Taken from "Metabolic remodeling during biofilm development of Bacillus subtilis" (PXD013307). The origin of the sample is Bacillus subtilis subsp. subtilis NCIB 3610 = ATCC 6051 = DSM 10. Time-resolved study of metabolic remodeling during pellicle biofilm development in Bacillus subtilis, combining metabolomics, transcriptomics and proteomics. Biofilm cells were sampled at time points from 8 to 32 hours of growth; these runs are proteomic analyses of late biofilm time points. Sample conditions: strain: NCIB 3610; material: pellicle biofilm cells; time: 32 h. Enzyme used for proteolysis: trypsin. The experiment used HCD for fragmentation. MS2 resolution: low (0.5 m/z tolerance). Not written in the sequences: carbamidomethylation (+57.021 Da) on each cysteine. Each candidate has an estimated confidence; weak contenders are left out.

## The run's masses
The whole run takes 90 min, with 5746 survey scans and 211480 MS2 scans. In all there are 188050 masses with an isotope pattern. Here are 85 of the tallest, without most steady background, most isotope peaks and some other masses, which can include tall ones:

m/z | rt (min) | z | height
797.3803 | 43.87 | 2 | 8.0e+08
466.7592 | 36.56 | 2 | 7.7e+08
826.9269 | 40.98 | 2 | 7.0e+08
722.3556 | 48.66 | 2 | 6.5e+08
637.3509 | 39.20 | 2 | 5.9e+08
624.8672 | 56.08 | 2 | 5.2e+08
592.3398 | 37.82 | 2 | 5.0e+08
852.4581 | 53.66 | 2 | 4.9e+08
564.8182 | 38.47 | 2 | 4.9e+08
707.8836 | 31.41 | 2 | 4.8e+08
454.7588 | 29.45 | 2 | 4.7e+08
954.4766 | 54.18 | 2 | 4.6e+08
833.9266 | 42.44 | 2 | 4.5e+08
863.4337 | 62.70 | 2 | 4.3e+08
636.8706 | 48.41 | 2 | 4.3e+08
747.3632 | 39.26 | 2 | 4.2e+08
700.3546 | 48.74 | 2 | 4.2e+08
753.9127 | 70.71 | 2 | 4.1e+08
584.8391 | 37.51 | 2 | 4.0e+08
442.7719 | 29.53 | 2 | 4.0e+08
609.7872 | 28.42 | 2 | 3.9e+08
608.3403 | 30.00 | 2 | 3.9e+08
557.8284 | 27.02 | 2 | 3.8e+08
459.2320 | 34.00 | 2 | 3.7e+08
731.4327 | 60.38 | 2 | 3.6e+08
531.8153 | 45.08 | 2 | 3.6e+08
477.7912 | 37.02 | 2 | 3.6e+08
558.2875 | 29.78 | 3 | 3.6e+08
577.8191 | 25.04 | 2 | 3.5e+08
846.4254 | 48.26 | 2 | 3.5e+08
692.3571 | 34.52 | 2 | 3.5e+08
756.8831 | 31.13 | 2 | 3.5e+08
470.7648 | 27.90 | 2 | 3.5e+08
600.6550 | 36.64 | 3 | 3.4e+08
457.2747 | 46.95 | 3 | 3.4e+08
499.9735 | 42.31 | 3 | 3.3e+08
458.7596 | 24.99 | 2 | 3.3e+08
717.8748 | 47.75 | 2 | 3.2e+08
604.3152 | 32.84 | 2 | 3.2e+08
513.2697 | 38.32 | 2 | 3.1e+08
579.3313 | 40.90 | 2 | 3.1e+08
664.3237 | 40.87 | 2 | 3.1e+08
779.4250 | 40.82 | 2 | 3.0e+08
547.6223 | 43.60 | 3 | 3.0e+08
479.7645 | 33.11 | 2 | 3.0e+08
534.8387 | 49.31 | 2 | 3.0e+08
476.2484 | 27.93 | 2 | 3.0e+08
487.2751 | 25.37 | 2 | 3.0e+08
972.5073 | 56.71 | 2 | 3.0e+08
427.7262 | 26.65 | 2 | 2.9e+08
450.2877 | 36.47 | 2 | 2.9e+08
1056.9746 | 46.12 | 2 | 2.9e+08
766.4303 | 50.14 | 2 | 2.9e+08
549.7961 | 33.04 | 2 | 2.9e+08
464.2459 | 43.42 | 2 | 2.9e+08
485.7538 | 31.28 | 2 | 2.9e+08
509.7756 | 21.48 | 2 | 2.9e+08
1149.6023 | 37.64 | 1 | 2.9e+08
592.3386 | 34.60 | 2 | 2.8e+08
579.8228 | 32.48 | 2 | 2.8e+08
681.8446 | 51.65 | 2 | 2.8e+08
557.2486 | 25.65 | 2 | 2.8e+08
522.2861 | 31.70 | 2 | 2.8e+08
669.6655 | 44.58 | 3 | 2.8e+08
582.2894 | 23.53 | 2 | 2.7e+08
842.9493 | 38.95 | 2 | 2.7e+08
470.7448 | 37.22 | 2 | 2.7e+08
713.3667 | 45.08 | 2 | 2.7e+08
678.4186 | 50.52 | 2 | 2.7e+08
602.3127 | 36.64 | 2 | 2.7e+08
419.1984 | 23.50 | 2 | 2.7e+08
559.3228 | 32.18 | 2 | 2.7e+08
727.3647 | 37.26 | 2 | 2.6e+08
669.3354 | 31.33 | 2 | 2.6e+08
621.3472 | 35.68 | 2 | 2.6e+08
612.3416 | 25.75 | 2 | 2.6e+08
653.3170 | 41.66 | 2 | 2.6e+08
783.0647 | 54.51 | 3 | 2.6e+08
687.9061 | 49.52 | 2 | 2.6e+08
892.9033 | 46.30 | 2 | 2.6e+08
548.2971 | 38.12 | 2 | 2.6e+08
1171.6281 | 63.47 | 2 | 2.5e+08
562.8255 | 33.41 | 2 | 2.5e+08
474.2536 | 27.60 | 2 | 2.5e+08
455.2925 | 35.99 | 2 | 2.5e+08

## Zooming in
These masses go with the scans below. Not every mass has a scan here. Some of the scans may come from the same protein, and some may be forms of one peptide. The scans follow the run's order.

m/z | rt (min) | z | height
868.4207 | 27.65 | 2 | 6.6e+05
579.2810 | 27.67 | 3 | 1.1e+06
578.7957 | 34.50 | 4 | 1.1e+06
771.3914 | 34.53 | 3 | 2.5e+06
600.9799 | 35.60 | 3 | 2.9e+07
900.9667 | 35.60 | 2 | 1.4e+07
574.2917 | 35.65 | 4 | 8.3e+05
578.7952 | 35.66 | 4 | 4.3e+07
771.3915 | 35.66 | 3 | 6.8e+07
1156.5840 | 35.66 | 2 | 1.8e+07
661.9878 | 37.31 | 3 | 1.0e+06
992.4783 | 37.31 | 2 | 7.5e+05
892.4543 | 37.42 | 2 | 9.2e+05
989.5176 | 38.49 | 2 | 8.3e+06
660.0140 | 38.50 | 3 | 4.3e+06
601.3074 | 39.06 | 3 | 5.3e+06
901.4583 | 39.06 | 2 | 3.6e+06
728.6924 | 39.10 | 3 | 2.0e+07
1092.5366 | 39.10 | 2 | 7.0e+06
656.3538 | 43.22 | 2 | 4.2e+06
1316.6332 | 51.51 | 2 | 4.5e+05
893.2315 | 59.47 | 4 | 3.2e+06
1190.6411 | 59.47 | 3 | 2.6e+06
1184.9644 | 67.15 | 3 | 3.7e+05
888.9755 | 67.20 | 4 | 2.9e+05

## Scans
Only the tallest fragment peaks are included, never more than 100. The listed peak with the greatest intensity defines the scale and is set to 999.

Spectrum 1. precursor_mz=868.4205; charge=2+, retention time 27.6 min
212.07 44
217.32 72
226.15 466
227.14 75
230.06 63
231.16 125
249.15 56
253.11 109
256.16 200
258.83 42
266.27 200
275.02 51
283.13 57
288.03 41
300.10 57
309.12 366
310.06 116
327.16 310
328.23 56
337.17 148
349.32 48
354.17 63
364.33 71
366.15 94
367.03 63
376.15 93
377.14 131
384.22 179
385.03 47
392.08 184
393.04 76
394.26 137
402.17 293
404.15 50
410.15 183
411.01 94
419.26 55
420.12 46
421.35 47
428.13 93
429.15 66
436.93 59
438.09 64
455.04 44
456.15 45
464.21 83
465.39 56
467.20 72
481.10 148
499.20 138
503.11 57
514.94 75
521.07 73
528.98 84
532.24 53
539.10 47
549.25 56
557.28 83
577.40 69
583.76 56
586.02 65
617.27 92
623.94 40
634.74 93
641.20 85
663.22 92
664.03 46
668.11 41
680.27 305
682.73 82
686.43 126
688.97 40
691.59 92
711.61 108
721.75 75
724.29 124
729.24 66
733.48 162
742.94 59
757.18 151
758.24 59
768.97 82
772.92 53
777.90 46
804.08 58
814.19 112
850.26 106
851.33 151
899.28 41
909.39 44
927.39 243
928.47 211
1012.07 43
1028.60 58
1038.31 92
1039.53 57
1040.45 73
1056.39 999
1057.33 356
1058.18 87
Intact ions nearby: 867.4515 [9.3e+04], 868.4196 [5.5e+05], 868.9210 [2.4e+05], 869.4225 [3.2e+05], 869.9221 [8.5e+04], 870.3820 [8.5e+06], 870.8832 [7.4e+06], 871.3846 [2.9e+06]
Top candidate: KHQYEAGLEPQTTAY, probability 99%
Source protein: D-alanine aminotransferase (dat, O07597)
Fragment matches:
b2-NH3: 249.15
y2: 253.11
b2: 266.27
y3: 354.17
a3: 366.15
b3-H2O: 376.15
b3-NH3: 377.14
b3: 394.26
y4: 455.04
b4: 557.28
y6-NH3: 663.22
y6-NH3 isotope: 664.03
y6: 680.27
b5: 686.43
a6: 729.24
b6: 757.18
b6 isotope: 758.24
b7: 814.19
b8-H2O: 909.39
b8: 927.39
b9-H2O: 1038.31
b9: 1056.39
b9 isotope: 1057.33

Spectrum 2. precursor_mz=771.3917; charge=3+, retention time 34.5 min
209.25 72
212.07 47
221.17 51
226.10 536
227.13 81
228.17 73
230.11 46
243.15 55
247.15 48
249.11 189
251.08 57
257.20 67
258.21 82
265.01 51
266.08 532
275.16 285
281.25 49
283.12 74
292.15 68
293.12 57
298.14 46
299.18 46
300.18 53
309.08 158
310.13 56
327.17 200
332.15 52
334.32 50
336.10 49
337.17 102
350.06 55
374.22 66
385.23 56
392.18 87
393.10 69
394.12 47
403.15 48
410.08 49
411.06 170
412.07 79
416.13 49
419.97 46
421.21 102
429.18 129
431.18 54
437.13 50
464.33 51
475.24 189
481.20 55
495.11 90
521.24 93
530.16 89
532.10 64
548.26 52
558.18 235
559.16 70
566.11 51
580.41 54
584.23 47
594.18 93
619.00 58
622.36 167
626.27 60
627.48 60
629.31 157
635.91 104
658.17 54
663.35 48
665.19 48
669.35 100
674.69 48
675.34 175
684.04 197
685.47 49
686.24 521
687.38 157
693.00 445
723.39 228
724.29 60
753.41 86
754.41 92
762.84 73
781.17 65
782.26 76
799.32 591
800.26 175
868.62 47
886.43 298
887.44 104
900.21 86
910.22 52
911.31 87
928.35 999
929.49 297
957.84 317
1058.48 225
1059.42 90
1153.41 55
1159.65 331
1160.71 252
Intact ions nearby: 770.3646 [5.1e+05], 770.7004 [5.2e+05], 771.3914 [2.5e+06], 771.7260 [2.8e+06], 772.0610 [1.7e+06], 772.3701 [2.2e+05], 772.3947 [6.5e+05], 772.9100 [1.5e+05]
Top candidate: HQYEAGLEPQTTAYTFTVKK, probability 99%
Source protein: D-alanine aminotransferase (dat, O07597)
Fragment matches:
b2-NH3: 249.11
y2-H2O: 257.20
y2-NH3: 258.21
b2: 266.08
y2: 275.16
y3: 374.22
b3-H2O: 411.06
b3: 429.18
y4: 475.24
b4: 558.18
b4 isotope: 559.16
y10 2+: 580.41
y5: 622.36
b5: 629.31
b6: 686.24
b6 isotope: 687.38
y12 2+: 693.00
y6: 723.39
y6 isotope: 724.29
b7-NH3: 782.26
b7: 799.32
b7 isotope: 800.26
y7: 886.43
y7 isotope: 887.44
b8-NH3: 911.31
b8: 928.35
b8 isotope: 929.49
y9: 1058.48
y9 isotope: 1059.42
b10: 1153.41
y10: 1159.65
y10 isotope: 1160.71

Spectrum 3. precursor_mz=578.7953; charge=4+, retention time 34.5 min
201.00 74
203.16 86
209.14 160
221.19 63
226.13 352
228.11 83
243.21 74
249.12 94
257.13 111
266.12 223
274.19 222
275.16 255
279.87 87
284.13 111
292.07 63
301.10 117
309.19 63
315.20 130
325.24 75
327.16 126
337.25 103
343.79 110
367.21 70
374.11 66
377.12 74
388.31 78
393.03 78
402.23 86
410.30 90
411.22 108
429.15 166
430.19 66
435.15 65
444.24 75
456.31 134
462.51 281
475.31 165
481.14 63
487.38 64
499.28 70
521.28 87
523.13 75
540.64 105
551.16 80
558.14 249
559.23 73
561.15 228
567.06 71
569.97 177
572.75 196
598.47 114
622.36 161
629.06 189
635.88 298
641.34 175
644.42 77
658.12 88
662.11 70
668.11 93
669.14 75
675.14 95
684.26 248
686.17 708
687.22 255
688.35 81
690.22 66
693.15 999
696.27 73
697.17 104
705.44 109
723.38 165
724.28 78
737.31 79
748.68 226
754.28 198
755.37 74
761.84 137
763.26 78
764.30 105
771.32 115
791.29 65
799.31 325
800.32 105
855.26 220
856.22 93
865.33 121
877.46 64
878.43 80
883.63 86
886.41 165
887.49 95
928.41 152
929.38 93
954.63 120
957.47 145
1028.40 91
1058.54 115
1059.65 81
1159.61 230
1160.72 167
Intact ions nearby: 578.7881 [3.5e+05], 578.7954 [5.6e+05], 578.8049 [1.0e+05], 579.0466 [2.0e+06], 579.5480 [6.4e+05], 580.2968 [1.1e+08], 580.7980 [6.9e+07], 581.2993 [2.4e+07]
The same neutral mass as scan 2, in a different charge state and at about the same time. Shared peaks include scan 2's y3, y4, y5, y6, y7, y9, y10 and y12 2+.
Top candidate: HQYEAGLEPQTTAYTFTVKK, probability 99%
Source protein: D-alanine aminotransferase (dat, O07597)
Fragment matches:
y2-H2O: 257.13
b2: 266.12
y2: 275.16
b5 2+: 315.20
b6 2+: 343.79
y3: 374.11
b3: 429.15
b3 isotope: 430.19
y4: 475.31
b4: 558.14
b4 isotope: 559.23
y5: 622.36
y11 2+: 644.42
b6: 686.17
b6 isotope: 687.22
y12 2+: 693.15
y6: 723.38
y6 isotope: 724.28
a7: 771.32
b7: 799.31
b7 isotope: 800.32
y16 2+: 878.43
y7: 886.41
y7 isotope: 887.49
b8: 928.41
b8 isotope: 929.38
y8: 957.47
y9: 1058.54
y9 isotope: 1059.65
y10: 1159.61
y10 isotope: 1160.72

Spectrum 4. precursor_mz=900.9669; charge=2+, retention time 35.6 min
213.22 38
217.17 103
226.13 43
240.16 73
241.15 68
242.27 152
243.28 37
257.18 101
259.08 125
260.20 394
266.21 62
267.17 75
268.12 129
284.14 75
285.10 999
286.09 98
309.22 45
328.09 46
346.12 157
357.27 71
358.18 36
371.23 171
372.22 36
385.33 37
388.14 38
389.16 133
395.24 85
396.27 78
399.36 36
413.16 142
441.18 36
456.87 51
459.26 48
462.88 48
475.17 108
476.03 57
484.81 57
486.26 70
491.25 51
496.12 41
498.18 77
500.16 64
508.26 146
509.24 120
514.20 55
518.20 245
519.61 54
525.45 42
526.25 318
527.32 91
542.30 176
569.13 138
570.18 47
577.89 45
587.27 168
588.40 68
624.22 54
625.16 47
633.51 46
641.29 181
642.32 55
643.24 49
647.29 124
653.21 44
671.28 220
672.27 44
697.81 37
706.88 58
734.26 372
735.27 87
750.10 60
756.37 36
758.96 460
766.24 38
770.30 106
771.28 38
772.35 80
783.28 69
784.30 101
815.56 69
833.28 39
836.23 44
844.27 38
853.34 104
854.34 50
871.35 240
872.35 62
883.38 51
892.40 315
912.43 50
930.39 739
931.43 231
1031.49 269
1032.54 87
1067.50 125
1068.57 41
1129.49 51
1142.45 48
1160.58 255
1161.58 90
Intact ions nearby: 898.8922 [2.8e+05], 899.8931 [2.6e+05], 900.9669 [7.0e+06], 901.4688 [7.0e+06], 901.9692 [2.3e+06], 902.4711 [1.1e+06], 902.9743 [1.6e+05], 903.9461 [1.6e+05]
Top candidate: NGIKLDETPVSEEELK, probability 99%
Source protein: D-alanine aminotransferase (dat, O07597)
Fragment matches:
a3: 257.18
y2: 260.20
b3-NH3: 268.12
b3: 285.10
y3-H2O: 371.23
y3: 389.16
b4-H2O: 395.24
b4: 413.16
a5: 498.18
y4-H2O: 500.16
b5-H2O: 508.26
y4: 518.20
b5: 526.25
b5 isotope: 527.32
b6-NH3: 624.22
b6: 641.29
b6 isotope: 642.32
y5: 647.29
y6: 734.26
y6 isotope: 735.27
y13 2+: 758.96
b7: 770.30
b7 isotope: 771.28
y7: 833.28
b8-H2O: 853.34
b8: 871.35
b8 isotope: 872.35
y8-H2O: 912.43
y8: 930.39
y8 isotope: 931.43
y9: 1031.49
y9 isotope: 1032.54
b10: 1067.50
b10 isotope: 1068.57
y10-H2O: 1142.45
y10: 1160.58
y10 isotope: 1161.58

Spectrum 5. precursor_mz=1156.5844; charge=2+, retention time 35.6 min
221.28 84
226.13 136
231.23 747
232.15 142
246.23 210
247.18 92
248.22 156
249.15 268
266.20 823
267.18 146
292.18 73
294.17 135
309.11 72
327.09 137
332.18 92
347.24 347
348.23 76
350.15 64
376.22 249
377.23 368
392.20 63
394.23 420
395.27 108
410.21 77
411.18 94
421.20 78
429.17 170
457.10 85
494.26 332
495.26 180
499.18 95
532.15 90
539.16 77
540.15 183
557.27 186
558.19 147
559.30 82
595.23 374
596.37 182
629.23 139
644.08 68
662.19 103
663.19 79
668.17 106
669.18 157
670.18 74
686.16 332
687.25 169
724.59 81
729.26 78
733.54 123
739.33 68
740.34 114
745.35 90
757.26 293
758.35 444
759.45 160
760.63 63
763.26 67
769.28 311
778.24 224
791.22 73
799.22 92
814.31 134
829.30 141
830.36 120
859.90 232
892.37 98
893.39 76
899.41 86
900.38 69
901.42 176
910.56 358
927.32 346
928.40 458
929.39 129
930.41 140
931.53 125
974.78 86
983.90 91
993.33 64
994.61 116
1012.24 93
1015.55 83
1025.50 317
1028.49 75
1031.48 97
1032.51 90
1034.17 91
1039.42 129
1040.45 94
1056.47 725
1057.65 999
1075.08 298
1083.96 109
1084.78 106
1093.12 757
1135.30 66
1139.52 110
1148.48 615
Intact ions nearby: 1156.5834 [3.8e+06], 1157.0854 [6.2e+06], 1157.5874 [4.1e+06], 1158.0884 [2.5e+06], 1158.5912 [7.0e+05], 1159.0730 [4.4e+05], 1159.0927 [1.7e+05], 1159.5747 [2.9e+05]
Against scan 1, the neutral mass is about 576.33 Da heavier. The peaks in common include that scan's b2, b3, b4, b5, b6, b7, b8 and b9. Shifted by that mass: that scan's y2 to 829.30 (y7 here), y3 to 930.41 (y8 here), y4 to 1031.48 (y9 here).
Top candidate: KHQYEAGLEPQTTAYTFTVK, probability 99%
Source protein: D-alanine aminotransferase (dat, O07597)
Fragment matches:
y2: 246.23
b2-H2O: 248.22
b2-NH3: 249.15
b2: 266.20
y3: 347.24
b3-H2O: 376.22
b3-NH3: 377.23
b3: 394.23
b3 isotope: 395.27
y4: 494.26
b4-H2O: 539.16
b4-NH3: 540.15
b4: 557.27
y5: 595.23
y5 isotope: 596.37
b5-H2O: 668.17
b5-NH3: 669.18
b5-NH3 isotope: 670.18
b5: 686.16
b5 isotope: 687.25
a6: 729.26
b6-H2O: 739.33
b6-NH3 or y6-H2O: 740.34
b6: 757.26
y6: 758.35
y6 isotope: 759.45
b7: 814.31
y7: 829.30
a8: 899.41
b8: 927.32
y8: 930.41
a9: 1028.49
y9: 1031.48
b9-NH3: 1039.42
b9-NH3 isotope: 1040.45
b9: 1056.47
prec-NH3 2+: 1148.48

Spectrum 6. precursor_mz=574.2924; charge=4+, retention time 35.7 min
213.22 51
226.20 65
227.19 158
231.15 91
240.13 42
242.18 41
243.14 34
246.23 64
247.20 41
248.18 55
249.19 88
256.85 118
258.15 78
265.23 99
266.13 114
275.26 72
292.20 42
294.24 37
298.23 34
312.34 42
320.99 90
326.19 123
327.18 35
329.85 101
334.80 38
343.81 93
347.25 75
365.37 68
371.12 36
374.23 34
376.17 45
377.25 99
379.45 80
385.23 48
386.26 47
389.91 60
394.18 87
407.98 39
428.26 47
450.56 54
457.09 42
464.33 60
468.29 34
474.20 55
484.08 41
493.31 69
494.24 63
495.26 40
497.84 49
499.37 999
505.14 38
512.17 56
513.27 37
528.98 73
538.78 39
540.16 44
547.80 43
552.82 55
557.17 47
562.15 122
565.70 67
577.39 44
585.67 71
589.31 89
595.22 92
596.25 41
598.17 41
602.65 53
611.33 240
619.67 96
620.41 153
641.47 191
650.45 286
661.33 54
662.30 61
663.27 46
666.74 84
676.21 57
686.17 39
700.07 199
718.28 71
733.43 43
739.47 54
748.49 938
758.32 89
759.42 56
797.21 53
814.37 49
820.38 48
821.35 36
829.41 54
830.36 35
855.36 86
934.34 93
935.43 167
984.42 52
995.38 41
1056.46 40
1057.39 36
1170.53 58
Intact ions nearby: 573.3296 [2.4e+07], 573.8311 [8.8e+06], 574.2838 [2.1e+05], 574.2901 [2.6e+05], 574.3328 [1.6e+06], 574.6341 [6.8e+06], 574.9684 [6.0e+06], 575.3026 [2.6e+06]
Top candidate: KHQYEAGLEPQTT[Dehydrated]AYTFTVK, probability 50% / KHQYEAGLEPQT[Dehydrated]TAYTFTVK, probability 40%
Localization is not certain.
Source protein: D-alanine aminotransferase (dat, O07597)
Fragment matches (top candidate):
y2: 246.23
b2-NH3: 249.19
b2: 266.13
b5 2+: 343.81
y3: 347.25
b3-H2O: 376.17
b3-NH3: 377.25
b3: 394.18
b4: 557.17
y5: 595.22
y5 isotope: 596.25
y11 2+: 619.67
b11 2+: 641.47
b5: 686.17
y6: 758.32
y6 isotope: 759.42
b7: 814.37
y7: 829.41
y7 isotope: 830.36
b9: 1056.46

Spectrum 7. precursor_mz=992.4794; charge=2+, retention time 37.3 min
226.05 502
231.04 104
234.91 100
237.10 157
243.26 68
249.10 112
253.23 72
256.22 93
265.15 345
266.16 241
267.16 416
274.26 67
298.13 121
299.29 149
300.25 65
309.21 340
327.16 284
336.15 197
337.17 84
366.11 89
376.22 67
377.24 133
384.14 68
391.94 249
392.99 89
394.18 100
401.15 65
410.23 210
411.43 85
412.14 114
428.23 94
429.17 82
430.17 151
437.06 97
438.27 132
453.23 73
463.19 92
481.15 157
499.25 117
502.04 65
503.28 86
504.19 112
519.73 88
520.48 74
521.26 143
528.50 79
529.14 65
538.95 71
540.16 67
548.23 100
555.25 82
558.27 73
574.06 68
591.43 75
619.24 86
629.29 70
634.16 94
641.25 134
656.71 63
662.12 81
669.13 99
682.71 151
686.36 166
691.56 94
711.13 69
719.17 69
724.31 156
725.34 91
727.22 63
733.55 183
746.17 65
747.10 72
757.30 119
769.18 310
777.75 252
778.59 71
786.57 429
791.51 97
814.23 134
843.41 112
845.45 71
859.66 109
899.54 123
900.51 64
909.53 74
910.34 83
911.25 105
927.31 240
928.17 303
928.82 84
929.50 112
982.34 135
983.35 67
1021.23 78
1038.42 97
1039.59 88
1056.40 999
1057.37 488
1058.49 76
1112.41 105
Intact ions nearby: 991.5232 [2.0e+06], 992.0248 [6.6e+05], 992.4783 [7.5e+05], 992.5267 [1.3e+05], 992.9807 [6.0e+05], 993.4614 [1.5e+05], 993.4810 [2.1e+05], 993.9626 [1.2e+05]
Against scan 1, the neutral mass is about 248.12 Da heavier. The peaks in common include that scan's b3, b5, b6, b7, b8 and b9. Moved by the same mass: scan 1's y6 to 928.17 (y8 here).
Top candidate: KHQYEAGLEPQTTAYTF, probability 99%
Source protein: D-alanine aminotransferase (dat, O07597)
Fragment matches:
b2-NH3 or y2-H2O: 249.10
y2: 267.16
a3: 366.11
b3-H2O: 376.22
b3-NH3: 377.24
b3: 394.18
y3-H2O: 412.14
y3: 430.17
a4: 529.14
b5-NH3: 669.13
b5: 686.36
b6: 757.30
b7: 814.23
b8-H2O: 909.53
b8-NH3 or y8-H2O: 910.34
b8: 927.31
y8: 928.17
b9-H2O: 1038.42
b9: 1056.40

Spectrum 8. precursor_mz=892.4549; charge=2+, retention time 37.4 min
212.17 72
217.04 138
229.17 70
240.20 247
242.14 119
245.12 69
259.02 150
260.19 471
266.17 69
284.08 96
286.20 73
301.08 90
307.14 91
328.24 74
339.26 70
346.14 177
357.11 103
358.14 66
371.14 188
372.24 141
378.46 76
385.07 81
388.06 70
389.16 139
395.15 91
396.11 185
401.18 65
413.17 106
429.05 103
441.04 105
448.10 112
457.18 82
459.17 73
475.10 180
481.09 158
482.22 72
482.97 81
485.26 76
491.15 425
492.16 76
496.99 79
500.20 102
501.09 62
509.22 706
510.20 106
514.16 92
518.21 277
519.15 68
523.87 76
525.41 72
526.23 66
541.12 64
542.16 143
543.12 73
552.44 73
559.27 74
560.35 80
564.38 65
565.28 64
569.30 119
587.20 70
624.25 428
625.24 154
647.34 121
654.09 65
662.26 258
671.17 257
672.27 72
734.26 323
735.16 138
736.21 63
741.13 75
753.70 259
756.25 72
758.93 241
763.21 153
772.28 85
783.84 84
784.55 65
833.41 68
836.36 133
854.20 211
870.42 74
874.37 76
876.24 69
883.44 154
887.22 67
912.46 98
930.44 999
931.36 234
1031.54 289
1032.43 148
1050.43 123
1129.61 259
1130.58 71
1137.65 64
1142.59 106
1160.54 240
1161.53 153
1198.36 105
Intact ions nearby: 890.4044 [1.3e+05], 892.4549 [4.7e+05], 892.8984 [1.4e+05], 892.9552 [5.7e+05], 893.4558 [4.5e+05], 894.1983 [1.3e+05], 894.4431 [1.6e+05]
Compared with scan 4, the neutral mass is about 17.02 Da lighter. Shared peaks include scan 4's y4, y5, y6, y7, y8, y9, y10 and y13 2+. Moved by the same mass: that scan's b4 to 396.11, b5 to 509.22, b6 to 624.25, b10 to 1050.43.
Top candidate: N[Ammonia-loss]GIKLDETPVSEEELK, probability 70%
Source protein: D-alanine aminotransferase (dat, O07597), if the peptide is right
Fragment matches:
y2-H2O: 242.14
y2: 260.19
y3-H2O: 371.14
y3: 389.16
b4: 396.11
b5-H2O: 491.15
y4-H2O: 500.20
b5: 509.22
b5 isotope: 510.20
y4: 518.21
y4 isotope: 519.15
b6: 624.25
b6 isotope: 625.24
y5: 647.34
y6: 734.26
y6 isotope: 735.16
y13 2+: 758.93
y7: 833.41
b8-H2O: 836.36
prec-H2O 2+: 883.44
y8: 930.44
y8 isotope: 931.36
y9: 1031.54
b10: 1050.43
b11: 1137.65
y10: 1160.54
y10 isotope: 1161.53

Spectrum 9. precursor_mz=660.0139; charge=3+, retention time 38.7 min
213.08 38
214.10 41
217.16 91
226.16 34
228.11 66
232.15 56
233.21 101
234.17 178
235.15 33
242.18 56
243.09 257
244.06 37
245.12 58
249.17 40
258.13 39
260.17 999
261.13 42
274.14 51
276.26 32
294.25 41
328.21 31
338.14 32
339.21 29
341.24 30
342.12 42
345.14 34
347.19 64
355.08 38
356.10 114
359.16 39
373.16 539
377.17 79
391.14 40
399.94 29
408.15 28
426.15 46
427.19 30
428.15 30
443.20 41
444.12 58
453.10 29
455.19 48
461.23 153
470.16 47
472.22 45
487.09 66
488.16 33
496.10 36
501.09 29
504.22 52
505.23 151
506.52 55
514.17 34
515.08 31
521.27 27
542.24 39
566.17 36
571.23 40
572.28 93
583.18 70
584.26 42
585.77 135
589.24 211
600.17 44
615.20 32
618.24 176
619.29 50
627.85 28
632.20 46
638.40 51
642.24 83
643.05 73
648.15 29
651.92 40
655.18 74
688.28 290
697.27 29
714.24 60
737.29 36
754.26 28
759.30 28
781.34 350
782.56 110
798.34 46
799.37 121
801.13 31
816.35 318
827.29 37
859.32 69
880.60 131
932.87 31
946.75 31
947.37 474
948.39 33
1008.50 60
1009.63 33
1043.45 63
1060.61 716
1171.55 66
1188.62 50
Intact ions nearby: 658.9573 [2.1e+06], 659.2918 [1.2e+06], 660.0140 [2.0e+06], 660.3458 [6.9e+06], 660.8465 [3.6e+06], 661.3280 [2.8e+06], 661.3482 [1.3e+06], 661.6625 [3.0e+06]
Top candidate: LVQENAVSEGAVYIQTTR, probability 99%
Source protein: D-alanine aminotransferase (dat, O07597)
Fragment matches:
b2: 213.08
y2-H2O: 258.13
b3: 341.24
y3-H2O: 359.16
y3: 377.17
b4: 470.16
y4: 505.23
y5: 618.24
y5 isotope: 619.29
b7: 754.26
y6: 781.34
y7: 880.60
y17 2+: 932.87
y9: 1008.50
y9 isotope: 1009.63

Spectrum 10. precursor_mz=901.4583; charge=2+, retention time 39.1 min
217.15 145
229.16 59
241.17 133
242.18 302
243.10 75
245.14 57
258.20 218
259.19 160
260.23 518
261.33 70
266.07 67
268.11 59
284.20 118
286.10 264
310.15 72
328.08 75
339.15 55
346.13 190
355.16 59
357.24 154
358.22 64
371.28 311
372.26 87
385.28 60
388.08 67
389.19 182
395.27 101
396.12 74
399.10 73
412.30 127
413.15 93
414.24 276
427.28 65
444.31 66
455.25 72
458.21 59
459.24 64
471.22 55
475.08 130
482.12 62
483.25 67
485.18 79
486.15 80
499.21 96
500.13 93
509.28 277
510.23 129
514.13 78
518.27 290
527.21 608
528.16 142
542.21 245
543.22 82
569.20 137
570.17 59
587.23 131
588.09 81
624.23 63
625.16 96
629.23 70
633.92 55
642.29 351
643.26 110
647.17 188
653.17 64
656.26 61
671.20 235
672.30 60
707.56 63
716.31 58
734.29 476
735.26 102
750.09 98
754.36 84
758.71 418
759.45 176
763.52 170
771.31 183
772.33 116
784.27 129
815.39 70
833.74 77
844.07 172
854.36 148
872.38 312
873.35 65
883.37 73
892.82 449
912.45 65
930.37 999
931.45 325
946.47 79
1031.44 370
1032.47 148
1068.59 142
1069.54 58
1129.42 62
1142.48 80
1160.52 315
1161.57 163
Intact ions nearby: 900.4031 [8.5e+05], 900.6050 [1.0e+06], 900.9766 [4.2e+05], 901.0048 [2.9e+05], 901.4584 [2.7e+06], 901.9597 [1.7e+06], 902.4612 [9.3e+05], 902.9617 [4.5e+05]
Against scan 4, this peptide measures about 0.98 Da heavier. The peaks in common include that scan's y3, y4, y5, y6, y8, y9, y10 and y13 2+.
Top candidate: N[Deamidated]GIKLDETPVSEEELK, probability 99%
Source protein: D-alanine aminotransferase (dat, O07597)
Fragment matches:
y2-H2O: 242.18
a3: 258.20
y2: 260.23
b3-H2O: 268.11
b3: 286.10
y3: 389.19
b4: 414.24
a5: 499.21
b5-H2O: 509.28
y4: 518.27
b5: 527.21
b5 isotope: 528.16
b6-H2O: 624.23
b6: 642.29
b6 isotope: 643.26
y5: 647.17
y6-H2O: 716.31
y6: 734.29
y6 isotope: 735.26
b7-NH3: 754.36
y13 2+: 758.71
b7: 771.31
b7 isotope: 772.33
y15 2+: 844.07
b8-H2O: 854.36
b8: 872.38
b8 isotope: 873.35
prec-H2O 2+: 892.82
y8-H2O: 912.45
y8: 930.37
y8 isotope: 931.45
y9: 1031.44
y9 isotope: 1032.47
b10: 1068.59
b10 isotope: 1069.54
y10-H2O: 1142.48
y10: 1160.52
y10 isotope: 1161.57

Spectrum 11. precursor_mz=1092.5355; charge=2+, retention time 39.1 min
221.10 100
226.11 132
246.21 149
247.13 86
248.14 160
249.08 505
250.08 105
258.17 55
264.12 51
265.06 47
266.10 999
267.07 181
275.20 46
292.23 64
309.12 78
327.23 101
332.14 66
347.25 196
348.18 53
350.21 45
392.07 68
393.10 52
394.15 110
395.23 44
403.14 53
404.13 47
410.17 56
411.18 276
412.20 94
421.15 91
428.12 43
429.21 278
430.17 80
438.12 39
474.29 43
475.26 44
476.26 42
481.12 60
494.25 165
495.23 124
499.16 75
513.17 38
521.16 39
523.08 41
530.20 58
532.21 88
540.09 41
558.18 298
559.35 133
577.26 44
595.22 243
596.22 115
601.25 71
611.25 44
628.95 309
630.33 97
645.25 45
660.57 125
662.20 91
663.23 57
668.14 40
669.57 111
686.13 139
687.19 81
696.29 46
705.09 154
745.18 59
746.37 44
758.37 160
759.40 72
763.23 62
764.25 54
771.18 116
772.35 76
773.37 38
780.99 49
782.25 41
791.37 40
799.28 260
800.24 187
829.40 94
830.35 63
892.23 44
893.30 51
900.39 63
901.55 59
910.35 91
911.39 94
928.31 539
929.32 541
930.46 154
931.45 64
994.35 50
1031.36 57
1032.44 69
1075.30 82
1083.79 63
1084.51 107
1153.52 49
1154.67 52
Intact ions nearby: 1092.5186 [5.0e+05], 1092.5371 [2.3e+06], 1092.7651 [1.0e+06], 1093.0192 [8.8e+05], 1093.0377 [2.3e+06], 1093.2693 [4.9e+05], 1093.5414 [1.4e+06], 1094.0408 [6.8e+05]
Relative to scan 3, the neutral mass is about 128.10 Da lighter. The peaks in common include scan 3's b2, b3, b4, b6, b7 and b8. Moved by the same mass: that scan's y3 to 246.21 (y2 here), y4 to 347.25 (y3 here), y5 to 494.25 (y4 here), y6 to 595.22 (y5 here), y7 to 758.37 (y6 here).
Top candidate: HQYEAGLEPQTTAYTFTVK, probability 99%
Source protein: D-alanine aminotransferase (dat, O07597)
Fragment matches:
y2: 246.21
b2-H2O: 248.14
b2-NH3: 249.08
b2: 266.10
y3: 347.25
b3-H2O: 411.18
b3: 429.21
b3 isotope: 430.17
y4: 494.25
a4: 530.20
b4-H2O: 540.09
b4: 558.18
b4 isotope: 559.35
y5: 595.22
y5 isotope: 596.22
a5: 601.25
b5-H2O: 611.25
y11 2+: 628.95
b6-H2O: 668.14
b6: 686.13
b6 isotope: 687.19
y6: 758.37
y6 isotope: 759.40
b7-NH3: 782.25
b7: 799.28
y7: 829.40
y7 isotope: 830.35
a8: 900.39
b8-H2O: 910.35
b8-NH3: 911.39
b8: 928.31
y9: 1031.36
b10: 1153.52

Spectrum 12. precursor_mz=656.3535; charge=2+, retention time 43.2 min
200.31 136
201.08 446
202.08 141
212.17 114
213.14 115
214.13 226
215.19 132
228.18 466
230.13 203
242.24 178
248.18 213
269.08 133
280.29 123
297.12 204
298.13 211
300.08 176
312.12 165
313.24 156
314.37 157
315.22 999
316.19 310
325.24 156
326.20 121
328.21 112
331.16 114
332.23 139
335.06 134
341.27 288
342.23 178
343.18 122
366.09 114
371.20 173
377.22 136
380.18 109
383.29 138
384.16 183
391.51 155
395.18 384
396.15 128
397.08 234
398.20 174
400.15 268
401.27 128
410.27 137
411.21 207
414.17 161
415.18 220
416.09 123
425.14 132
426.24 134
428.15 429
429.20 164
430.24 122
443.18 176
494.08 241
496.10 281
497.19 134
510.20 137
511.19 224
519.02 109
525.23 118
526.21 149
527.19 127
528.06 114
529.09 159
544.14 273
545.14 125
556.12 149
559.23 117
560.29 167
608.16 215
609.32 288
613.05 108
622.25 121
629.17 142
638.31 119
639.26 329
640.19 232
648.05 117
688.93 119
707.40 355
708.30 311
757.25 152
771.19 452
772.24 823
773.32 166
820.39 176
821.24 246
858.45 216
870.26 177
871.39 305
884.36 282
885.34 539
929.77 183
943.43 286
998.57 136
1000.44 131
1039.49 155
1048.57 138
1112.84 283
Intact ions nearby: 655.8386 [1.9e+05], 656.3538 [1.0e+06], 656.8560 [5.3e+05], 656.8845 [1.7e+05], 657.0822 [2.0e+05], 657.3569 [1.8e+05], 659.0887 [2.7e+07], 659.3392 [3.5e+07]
Top candidate: SLNLLYNVM[Oxidation]TK, probability 99%
Source protein: D-alanine aminotransferase (dat, O07597)
Fragment matches:
b2: 201.08
y2: 248.18
b3-H2O: 297.12
b3-NH3: 298.13
b3: 315.22
y3: 395.18
y3 isotope: 396.15
a4: 400.15
b4-NH3: 411.21
b4: 428.15
b4 isotope: 429.20
y4: 494.08
y5: 608.16
y6: 771.19
y7: 884.36

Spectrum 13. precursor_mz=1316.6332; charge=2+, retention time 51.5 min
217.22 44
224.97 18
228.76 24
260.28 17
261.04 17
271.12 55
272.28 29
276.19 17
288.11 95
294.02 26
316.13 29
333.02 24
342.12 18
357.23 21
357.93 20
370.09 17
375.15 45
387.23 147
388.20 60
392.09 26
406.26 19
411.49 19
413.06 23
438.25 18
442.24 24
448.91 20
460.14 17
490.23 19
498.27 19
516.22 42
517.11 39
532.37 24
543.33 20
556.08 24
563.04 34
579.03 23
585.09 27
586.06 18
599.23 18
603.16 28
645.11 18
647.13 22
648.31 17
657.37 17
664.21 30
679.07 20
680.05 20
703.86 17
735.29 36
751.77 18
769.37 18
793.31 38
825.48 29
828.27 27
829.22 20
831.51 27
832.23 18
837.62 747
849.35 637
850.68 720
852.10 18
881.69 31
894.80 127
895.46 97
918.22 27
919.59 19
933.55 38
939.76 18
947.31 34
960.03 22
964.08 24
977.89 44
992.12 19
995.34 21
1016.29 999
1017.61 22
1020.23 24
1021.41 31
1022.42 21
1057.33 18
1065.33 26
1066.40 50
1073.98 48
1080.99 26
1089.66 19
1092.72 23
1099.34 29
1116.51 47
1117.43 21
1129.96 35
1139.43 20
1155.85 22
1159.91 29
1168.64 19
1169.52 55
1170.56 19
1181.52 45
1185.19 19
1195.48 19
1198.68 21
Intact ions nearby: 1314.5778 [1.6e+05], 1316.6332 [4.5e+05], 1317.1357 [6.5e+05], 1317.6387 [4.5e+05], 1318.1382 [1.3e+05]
Top candidate: SEASIDLEDRGYQFGDGIYEVIR, probability 99%
Source protein: D-alanine aminotransferase (dat, O07597)
Fragment matches:
b3 or y2: 288.11
b4: 375.15
y3: 387.23
y4: 516.22
b6: 603.16
y7-H2O: 831.51
y7: 849.35
y15 2+: 894.80
b10: 1116.51
b10 isotope: 1117.43

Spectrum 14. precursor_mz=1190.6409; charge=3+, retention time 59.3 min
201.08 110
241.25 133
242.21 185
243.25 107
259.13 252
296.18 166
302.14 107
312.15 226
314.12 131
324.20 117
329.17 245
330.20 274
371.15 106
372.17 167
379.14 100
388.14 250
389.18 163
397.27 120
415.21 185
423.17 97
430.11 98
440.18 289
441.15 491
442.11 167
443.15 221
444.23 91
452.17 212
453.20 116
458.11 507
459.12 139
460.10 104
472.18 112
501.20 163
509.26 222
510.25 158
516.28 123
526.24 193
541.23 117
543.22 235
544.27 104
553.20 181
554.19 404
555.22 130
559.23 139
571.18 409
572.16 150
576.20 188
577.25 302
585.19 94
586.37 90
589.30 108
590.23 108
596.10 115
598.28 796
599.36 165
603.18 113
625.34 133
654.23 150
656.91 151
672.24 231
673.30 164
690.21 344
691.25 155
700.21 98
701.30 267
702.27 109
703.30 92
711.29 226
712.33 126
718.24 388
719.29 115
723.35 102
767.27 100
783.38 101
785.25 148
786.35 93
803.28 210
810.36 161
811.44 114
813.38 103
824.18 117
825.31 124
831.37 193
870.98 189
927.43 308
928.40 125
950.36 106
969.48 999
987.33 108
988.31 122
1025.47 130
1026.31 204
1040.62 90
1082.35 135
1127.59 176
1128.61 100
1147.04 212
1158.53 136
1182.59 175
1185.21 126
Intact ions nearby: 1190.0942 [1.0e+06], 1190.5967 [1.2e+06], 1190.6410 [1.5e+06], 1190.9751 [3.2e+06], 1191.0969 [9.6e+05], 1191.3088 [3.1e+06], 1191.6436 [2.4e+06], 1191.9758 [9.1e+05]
Top candidate: QAEEIFISSTTAEIIPVVTLDGQSIGSGKPGPVTK, probability 99%
Source protein: D-alanine aminotransferase (dat, O07597)
Fragment matches:
b3 or y3-H2O: 329.17
b4-NH3: 441.15
b4-NH3 isotope: 442.11
y4: 444.23
b4: 458.11
b4 isotope: 459.12
y5: 501.20
a5: 543.22
b5-H2O: 553.20
b5: 571.18
b5 isotope: 572.16
y6: 598.28
y6 isotope: 599.36
b6-H2O: 700.21
b6: 718.24
b6 isotope: 719.29
y8: 783.38
b7-H2O: 813.38
b7: 831.37
y18 2+: 870.98
y10: 927.43
y10 isotope: 928.40
y20 2+: 969.48
y21 2+: 1025.47
y11: 1040.62
y12: 1127.59
y12 isotope: 1128.61

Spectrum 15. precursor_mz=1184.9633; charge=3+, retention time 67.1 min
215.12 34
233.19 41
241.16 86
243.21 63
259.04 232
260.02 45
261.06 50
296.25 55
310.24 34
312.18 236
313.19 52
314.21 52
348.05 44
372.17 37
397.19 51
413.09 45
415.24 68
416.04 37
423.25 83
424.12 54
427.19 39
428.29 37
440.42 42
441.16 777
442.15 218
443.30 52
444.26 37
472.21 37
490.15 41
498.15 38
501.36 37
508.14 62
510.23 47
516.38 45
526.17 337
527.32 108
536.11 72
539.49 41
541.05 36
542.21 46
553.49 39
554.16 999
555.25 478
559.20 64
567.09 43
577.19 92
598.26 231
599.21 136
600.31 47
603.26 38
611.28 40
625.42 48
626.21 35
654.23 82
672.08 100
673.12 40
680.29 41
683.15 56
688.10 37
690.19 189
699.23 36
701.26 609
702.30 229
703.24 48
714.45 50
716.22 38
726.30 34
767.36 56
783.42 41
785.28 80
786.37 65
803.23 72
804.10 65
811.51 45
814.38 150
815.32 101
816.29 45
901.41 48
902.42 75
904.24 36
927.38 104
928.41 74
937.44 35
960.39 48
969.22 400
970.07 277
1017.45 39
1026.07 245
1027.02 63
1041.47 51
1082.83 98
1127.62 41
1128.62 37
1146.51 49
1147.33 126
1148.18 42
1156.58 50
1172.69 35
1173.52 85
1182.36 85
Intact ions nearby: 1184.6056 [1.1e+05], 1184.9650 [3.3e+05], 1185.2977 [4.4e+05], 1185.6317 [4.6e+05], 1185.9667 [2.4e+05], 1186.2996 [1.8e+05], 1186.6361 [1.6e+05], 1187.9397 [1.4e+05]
Relative to scan 14, this peptide measures about 17.03 Da lighter. The peaks in common include that scan's y6, y8, y10, y12 and y20 2+. Shifted by that mass: that scan's b4 to 441.16, b5 to 554.16, b6 to 701.26, b7 to 814.38.
Top candidate: [Gln->pyro-Glu]-QAEEIFISSTTAEIIPVVTLDGQSIGSGKPGPVTK, probability 99%
Source protein: D-alanine aminotransferase (dat, O07597)
Fragment matches:
b3: 312.18
b4: 441.16
b4 isotope: 442.15
a5: 526.17
b5: 554.16
b5 isotope: 555.25
y6: 598.26
b6: 701.26
b6 isotope: 702.30
y8: 783.42
b7: 814.38
b7 isotope: 815.32
b8: 901.41
y10: 927.38
y10 isotope: 928.41
y20 2+: 969.22
y21 2+: 1026.07
y12: 1127.62
y12 isotope: 1128.62
b11-NH3: 1173.52
y24 2+: 1182.36

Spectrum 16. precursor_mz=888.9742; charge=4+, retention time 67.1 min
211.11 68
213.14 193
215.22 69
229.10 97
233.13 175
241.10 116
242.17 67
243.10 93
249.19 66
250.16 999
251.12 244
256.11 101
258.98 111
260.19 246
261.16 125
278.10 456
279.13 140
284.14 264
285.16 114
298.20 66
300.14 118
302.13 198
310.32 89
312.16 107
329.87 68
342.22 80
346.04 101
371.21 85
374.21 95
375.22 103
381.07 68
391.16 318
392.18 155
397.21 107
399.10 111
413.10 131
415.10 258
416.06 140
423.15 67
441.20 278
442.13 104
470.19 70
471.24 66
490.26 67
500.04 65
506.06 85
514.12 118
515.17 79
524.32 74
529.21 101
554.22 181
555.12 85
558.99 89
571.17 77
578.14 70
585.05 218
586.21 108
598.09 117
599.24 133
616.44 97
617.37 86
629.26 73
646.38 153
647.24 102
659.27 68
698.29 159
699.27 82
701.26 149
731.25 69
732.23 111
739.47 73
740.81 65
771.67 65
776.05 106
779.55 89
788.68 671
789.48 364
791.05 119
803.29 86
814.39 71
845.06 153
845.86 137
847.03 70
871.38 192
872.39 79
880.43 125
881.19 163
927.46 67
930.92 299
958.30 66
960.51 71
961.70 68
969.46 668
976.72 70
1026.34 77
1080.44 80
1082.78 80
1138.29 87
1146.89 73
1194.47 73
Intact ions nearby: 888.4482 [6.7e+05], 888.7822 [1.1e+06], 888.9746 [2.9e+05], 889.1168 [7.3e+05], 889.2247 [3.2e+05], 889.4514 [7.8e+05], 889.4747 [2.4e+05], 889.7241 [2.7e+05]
Same neutral mass as scan 15, at another charge and at about the same time. The peaks in common include scan 15's b3, b4, b5, b6, b7, y10 and y20 2+.
Top candidate: [Gln->pyro-Glu]-QAEEIFISSTTAEIIPVVTLDGQSIGSGKPGPVTK, probability 90%
Source protein: D-alanine aminotransferase (dat, O07597)
Fragment matches:
a3: 284.14
b3: 312.16
b4-H2O: 423.15
b4: 441.20
b4 isotope: 442.13
b5: 554.22
b5 isotope: 555.12
b6: 701.26
y24 3+: 788.68
b7: 814.39
y10: 927.46
y20 2+: 969.46
y23 2+: 1146.89

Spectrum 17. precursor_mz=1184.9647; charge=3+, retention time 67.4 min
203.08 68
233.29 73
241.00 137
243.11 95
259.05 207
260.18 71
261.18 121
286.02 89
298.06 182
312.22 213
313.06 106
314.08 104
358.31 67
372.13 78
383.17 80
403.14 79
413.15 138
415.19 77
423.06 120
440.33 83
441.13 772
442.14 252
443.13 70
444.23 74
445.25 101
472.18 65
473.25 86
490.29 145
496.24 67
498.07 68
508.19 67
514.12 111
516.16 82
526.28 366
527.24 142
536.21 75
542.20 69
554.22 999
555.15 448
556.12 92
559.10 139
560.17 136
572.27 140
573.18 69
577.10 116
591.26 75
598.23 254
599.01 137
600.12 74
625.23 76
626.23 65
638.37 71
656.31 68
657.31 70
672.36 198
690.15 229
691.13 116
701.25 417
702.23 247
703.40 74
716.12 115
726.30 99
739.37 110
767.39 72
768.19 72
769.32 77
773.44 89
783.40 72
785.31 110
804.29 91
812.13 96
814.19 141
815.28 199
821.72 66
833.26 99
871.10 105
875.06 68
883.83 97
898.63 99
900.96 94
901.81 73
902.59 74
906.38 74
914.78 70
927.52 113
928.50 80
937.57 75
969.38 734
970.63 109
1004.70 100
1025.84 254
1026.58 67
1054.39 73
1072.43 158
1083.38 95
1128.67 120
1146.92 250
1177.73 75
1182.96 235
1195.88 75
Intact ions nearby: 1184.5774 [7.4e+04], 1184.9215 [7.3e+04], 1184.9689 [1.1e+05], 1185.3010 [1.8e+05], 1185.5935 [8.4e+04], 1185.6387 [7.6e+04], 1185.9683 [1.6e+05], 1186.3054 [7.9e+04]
Same precursor as scan 15 and at about the same time. Recurring here: that scan's b5, b6, b7, y6, y8, y10, y20 2+ and y21 2+.
Top candidate: [Gln->pyro-Glu]-QAEEIFISSTTAEIIPVVTLDGQSIGSGKPGPVTK, probability 99%
Source protein: D-alanine aminotransferase (dat, O07597)
Fragment matches:
b3: 312.22
b4-H2O: 423.06
b4: 441.13
b4 isotope: 442.14
y4: 444.23
a5: 526.28
b5-H2O: 536.21
b5: 554.22
b5 isotope: 555.15
y6: 598.23
b6: 701.25
b6 isotope: 702.23
y7: 726.30
y8: 783.40
b7: 814.19
y18 2+: 871.10
y10: 927.52
y10 isotope: 928.50
y20 2+: 969.38
y21 2+: 1025.84
b10-NH3: 1072.43
y23 2+: 1146.92

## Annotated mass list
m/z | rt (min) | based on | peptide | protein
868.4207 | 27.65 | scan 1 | KHQYEAGLEPQTTAY | dat
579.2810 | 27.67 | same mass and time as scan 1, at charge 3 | KHQYEAGLEPQTTAY | dat
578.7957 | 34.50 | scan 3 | HQYEAGLEPQTTAYTFTVKK | dat
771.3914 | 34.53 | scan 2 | HQYEAGLEPQTTAYTFTVKK | dat
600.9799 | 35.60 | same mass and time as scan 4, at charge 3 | NGIKLDETPVSEEELK | dat
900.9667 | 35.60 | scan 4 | NGIKLDETPVSEEELK | dat
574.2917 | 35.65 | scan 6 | KHQYEAGLEPQTT[Dehydrated]AYTFTVK (site uncertain) | dat
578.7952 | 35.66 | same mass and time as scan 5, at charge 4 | KHQYEAGLEPQTTAYTFTVK | dat
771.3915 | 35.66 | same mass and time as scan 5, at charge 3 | KHQYEAGLEPQTTAYTFTVK | dat
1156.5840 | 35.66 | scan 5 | KHQYEAGLEPQTTAYTFTVK | dat
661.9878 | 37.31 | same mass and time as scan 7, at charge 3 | KHQYEAGLEPQTTAYTF | dat
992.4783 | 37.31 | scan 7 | KHQYEAGLEPQTTAYTF | dat
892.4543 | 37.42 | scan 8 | N[Ammonia-loss]GIKLDETPVSEEELK (uncertain) | dat, if the peptide is right
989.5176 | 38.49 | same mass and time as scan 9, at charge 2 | LVQENAVSEGAVYIQTTR | dat
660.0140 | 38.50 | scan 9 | LVQENAVSEGAVYIQTTR | dat
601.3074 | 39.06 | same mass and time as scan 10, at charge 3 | N[Deamidated]GIKLDETPVSEEELK | dat
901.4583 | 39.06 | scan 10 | N[Deamidated]GIKLDETPVSEEELK | dat
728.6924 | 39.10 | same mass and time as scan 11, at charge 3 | HQYEAGLEPQTTAYTFTVK | dat
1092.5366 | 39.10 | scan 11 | HQYEAGLEPQTTAYTFTVK | dat
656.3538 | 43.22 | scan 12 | SLNLLYNVM[Oxidation]TK | dat
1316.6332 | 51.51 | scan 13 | SEASIDLEDRGYQFGDGIYEVIR | dat
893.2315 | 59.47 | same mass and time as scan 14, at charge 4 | QAEEIFISSTTAEIIPVVTLDGQSIGSGKPGPVTK | dat
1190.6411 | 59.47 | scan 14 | QAEEIFISSTTAEIIPVVTLDGQSIGSGKPGPVTK | dat
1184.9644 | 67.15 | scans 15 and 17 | [Gln->pyro-Glu]-QAEEIFISSTTAEIIPVVTLDGQSIGSGKPGPVTK | dat
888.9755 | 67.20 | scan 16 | [Gln->pyro-Glu]-QAEEIFISSTTAEIIPVVTLDGQSIGSGKPGPVTK | dat

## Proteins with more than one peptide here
- Scans 1, 2, 3, 4, 5, 6, 7, 9, 10, 11, 12, 13, 14, 15, 16 and 17: 10 peptides of D-alanine aminotransferase (dat, O07597). These scans cover residues 13-35, 76-93, 99-119, 145-155 and 215-265 of its 282 residues. Scan 8 may belong here too.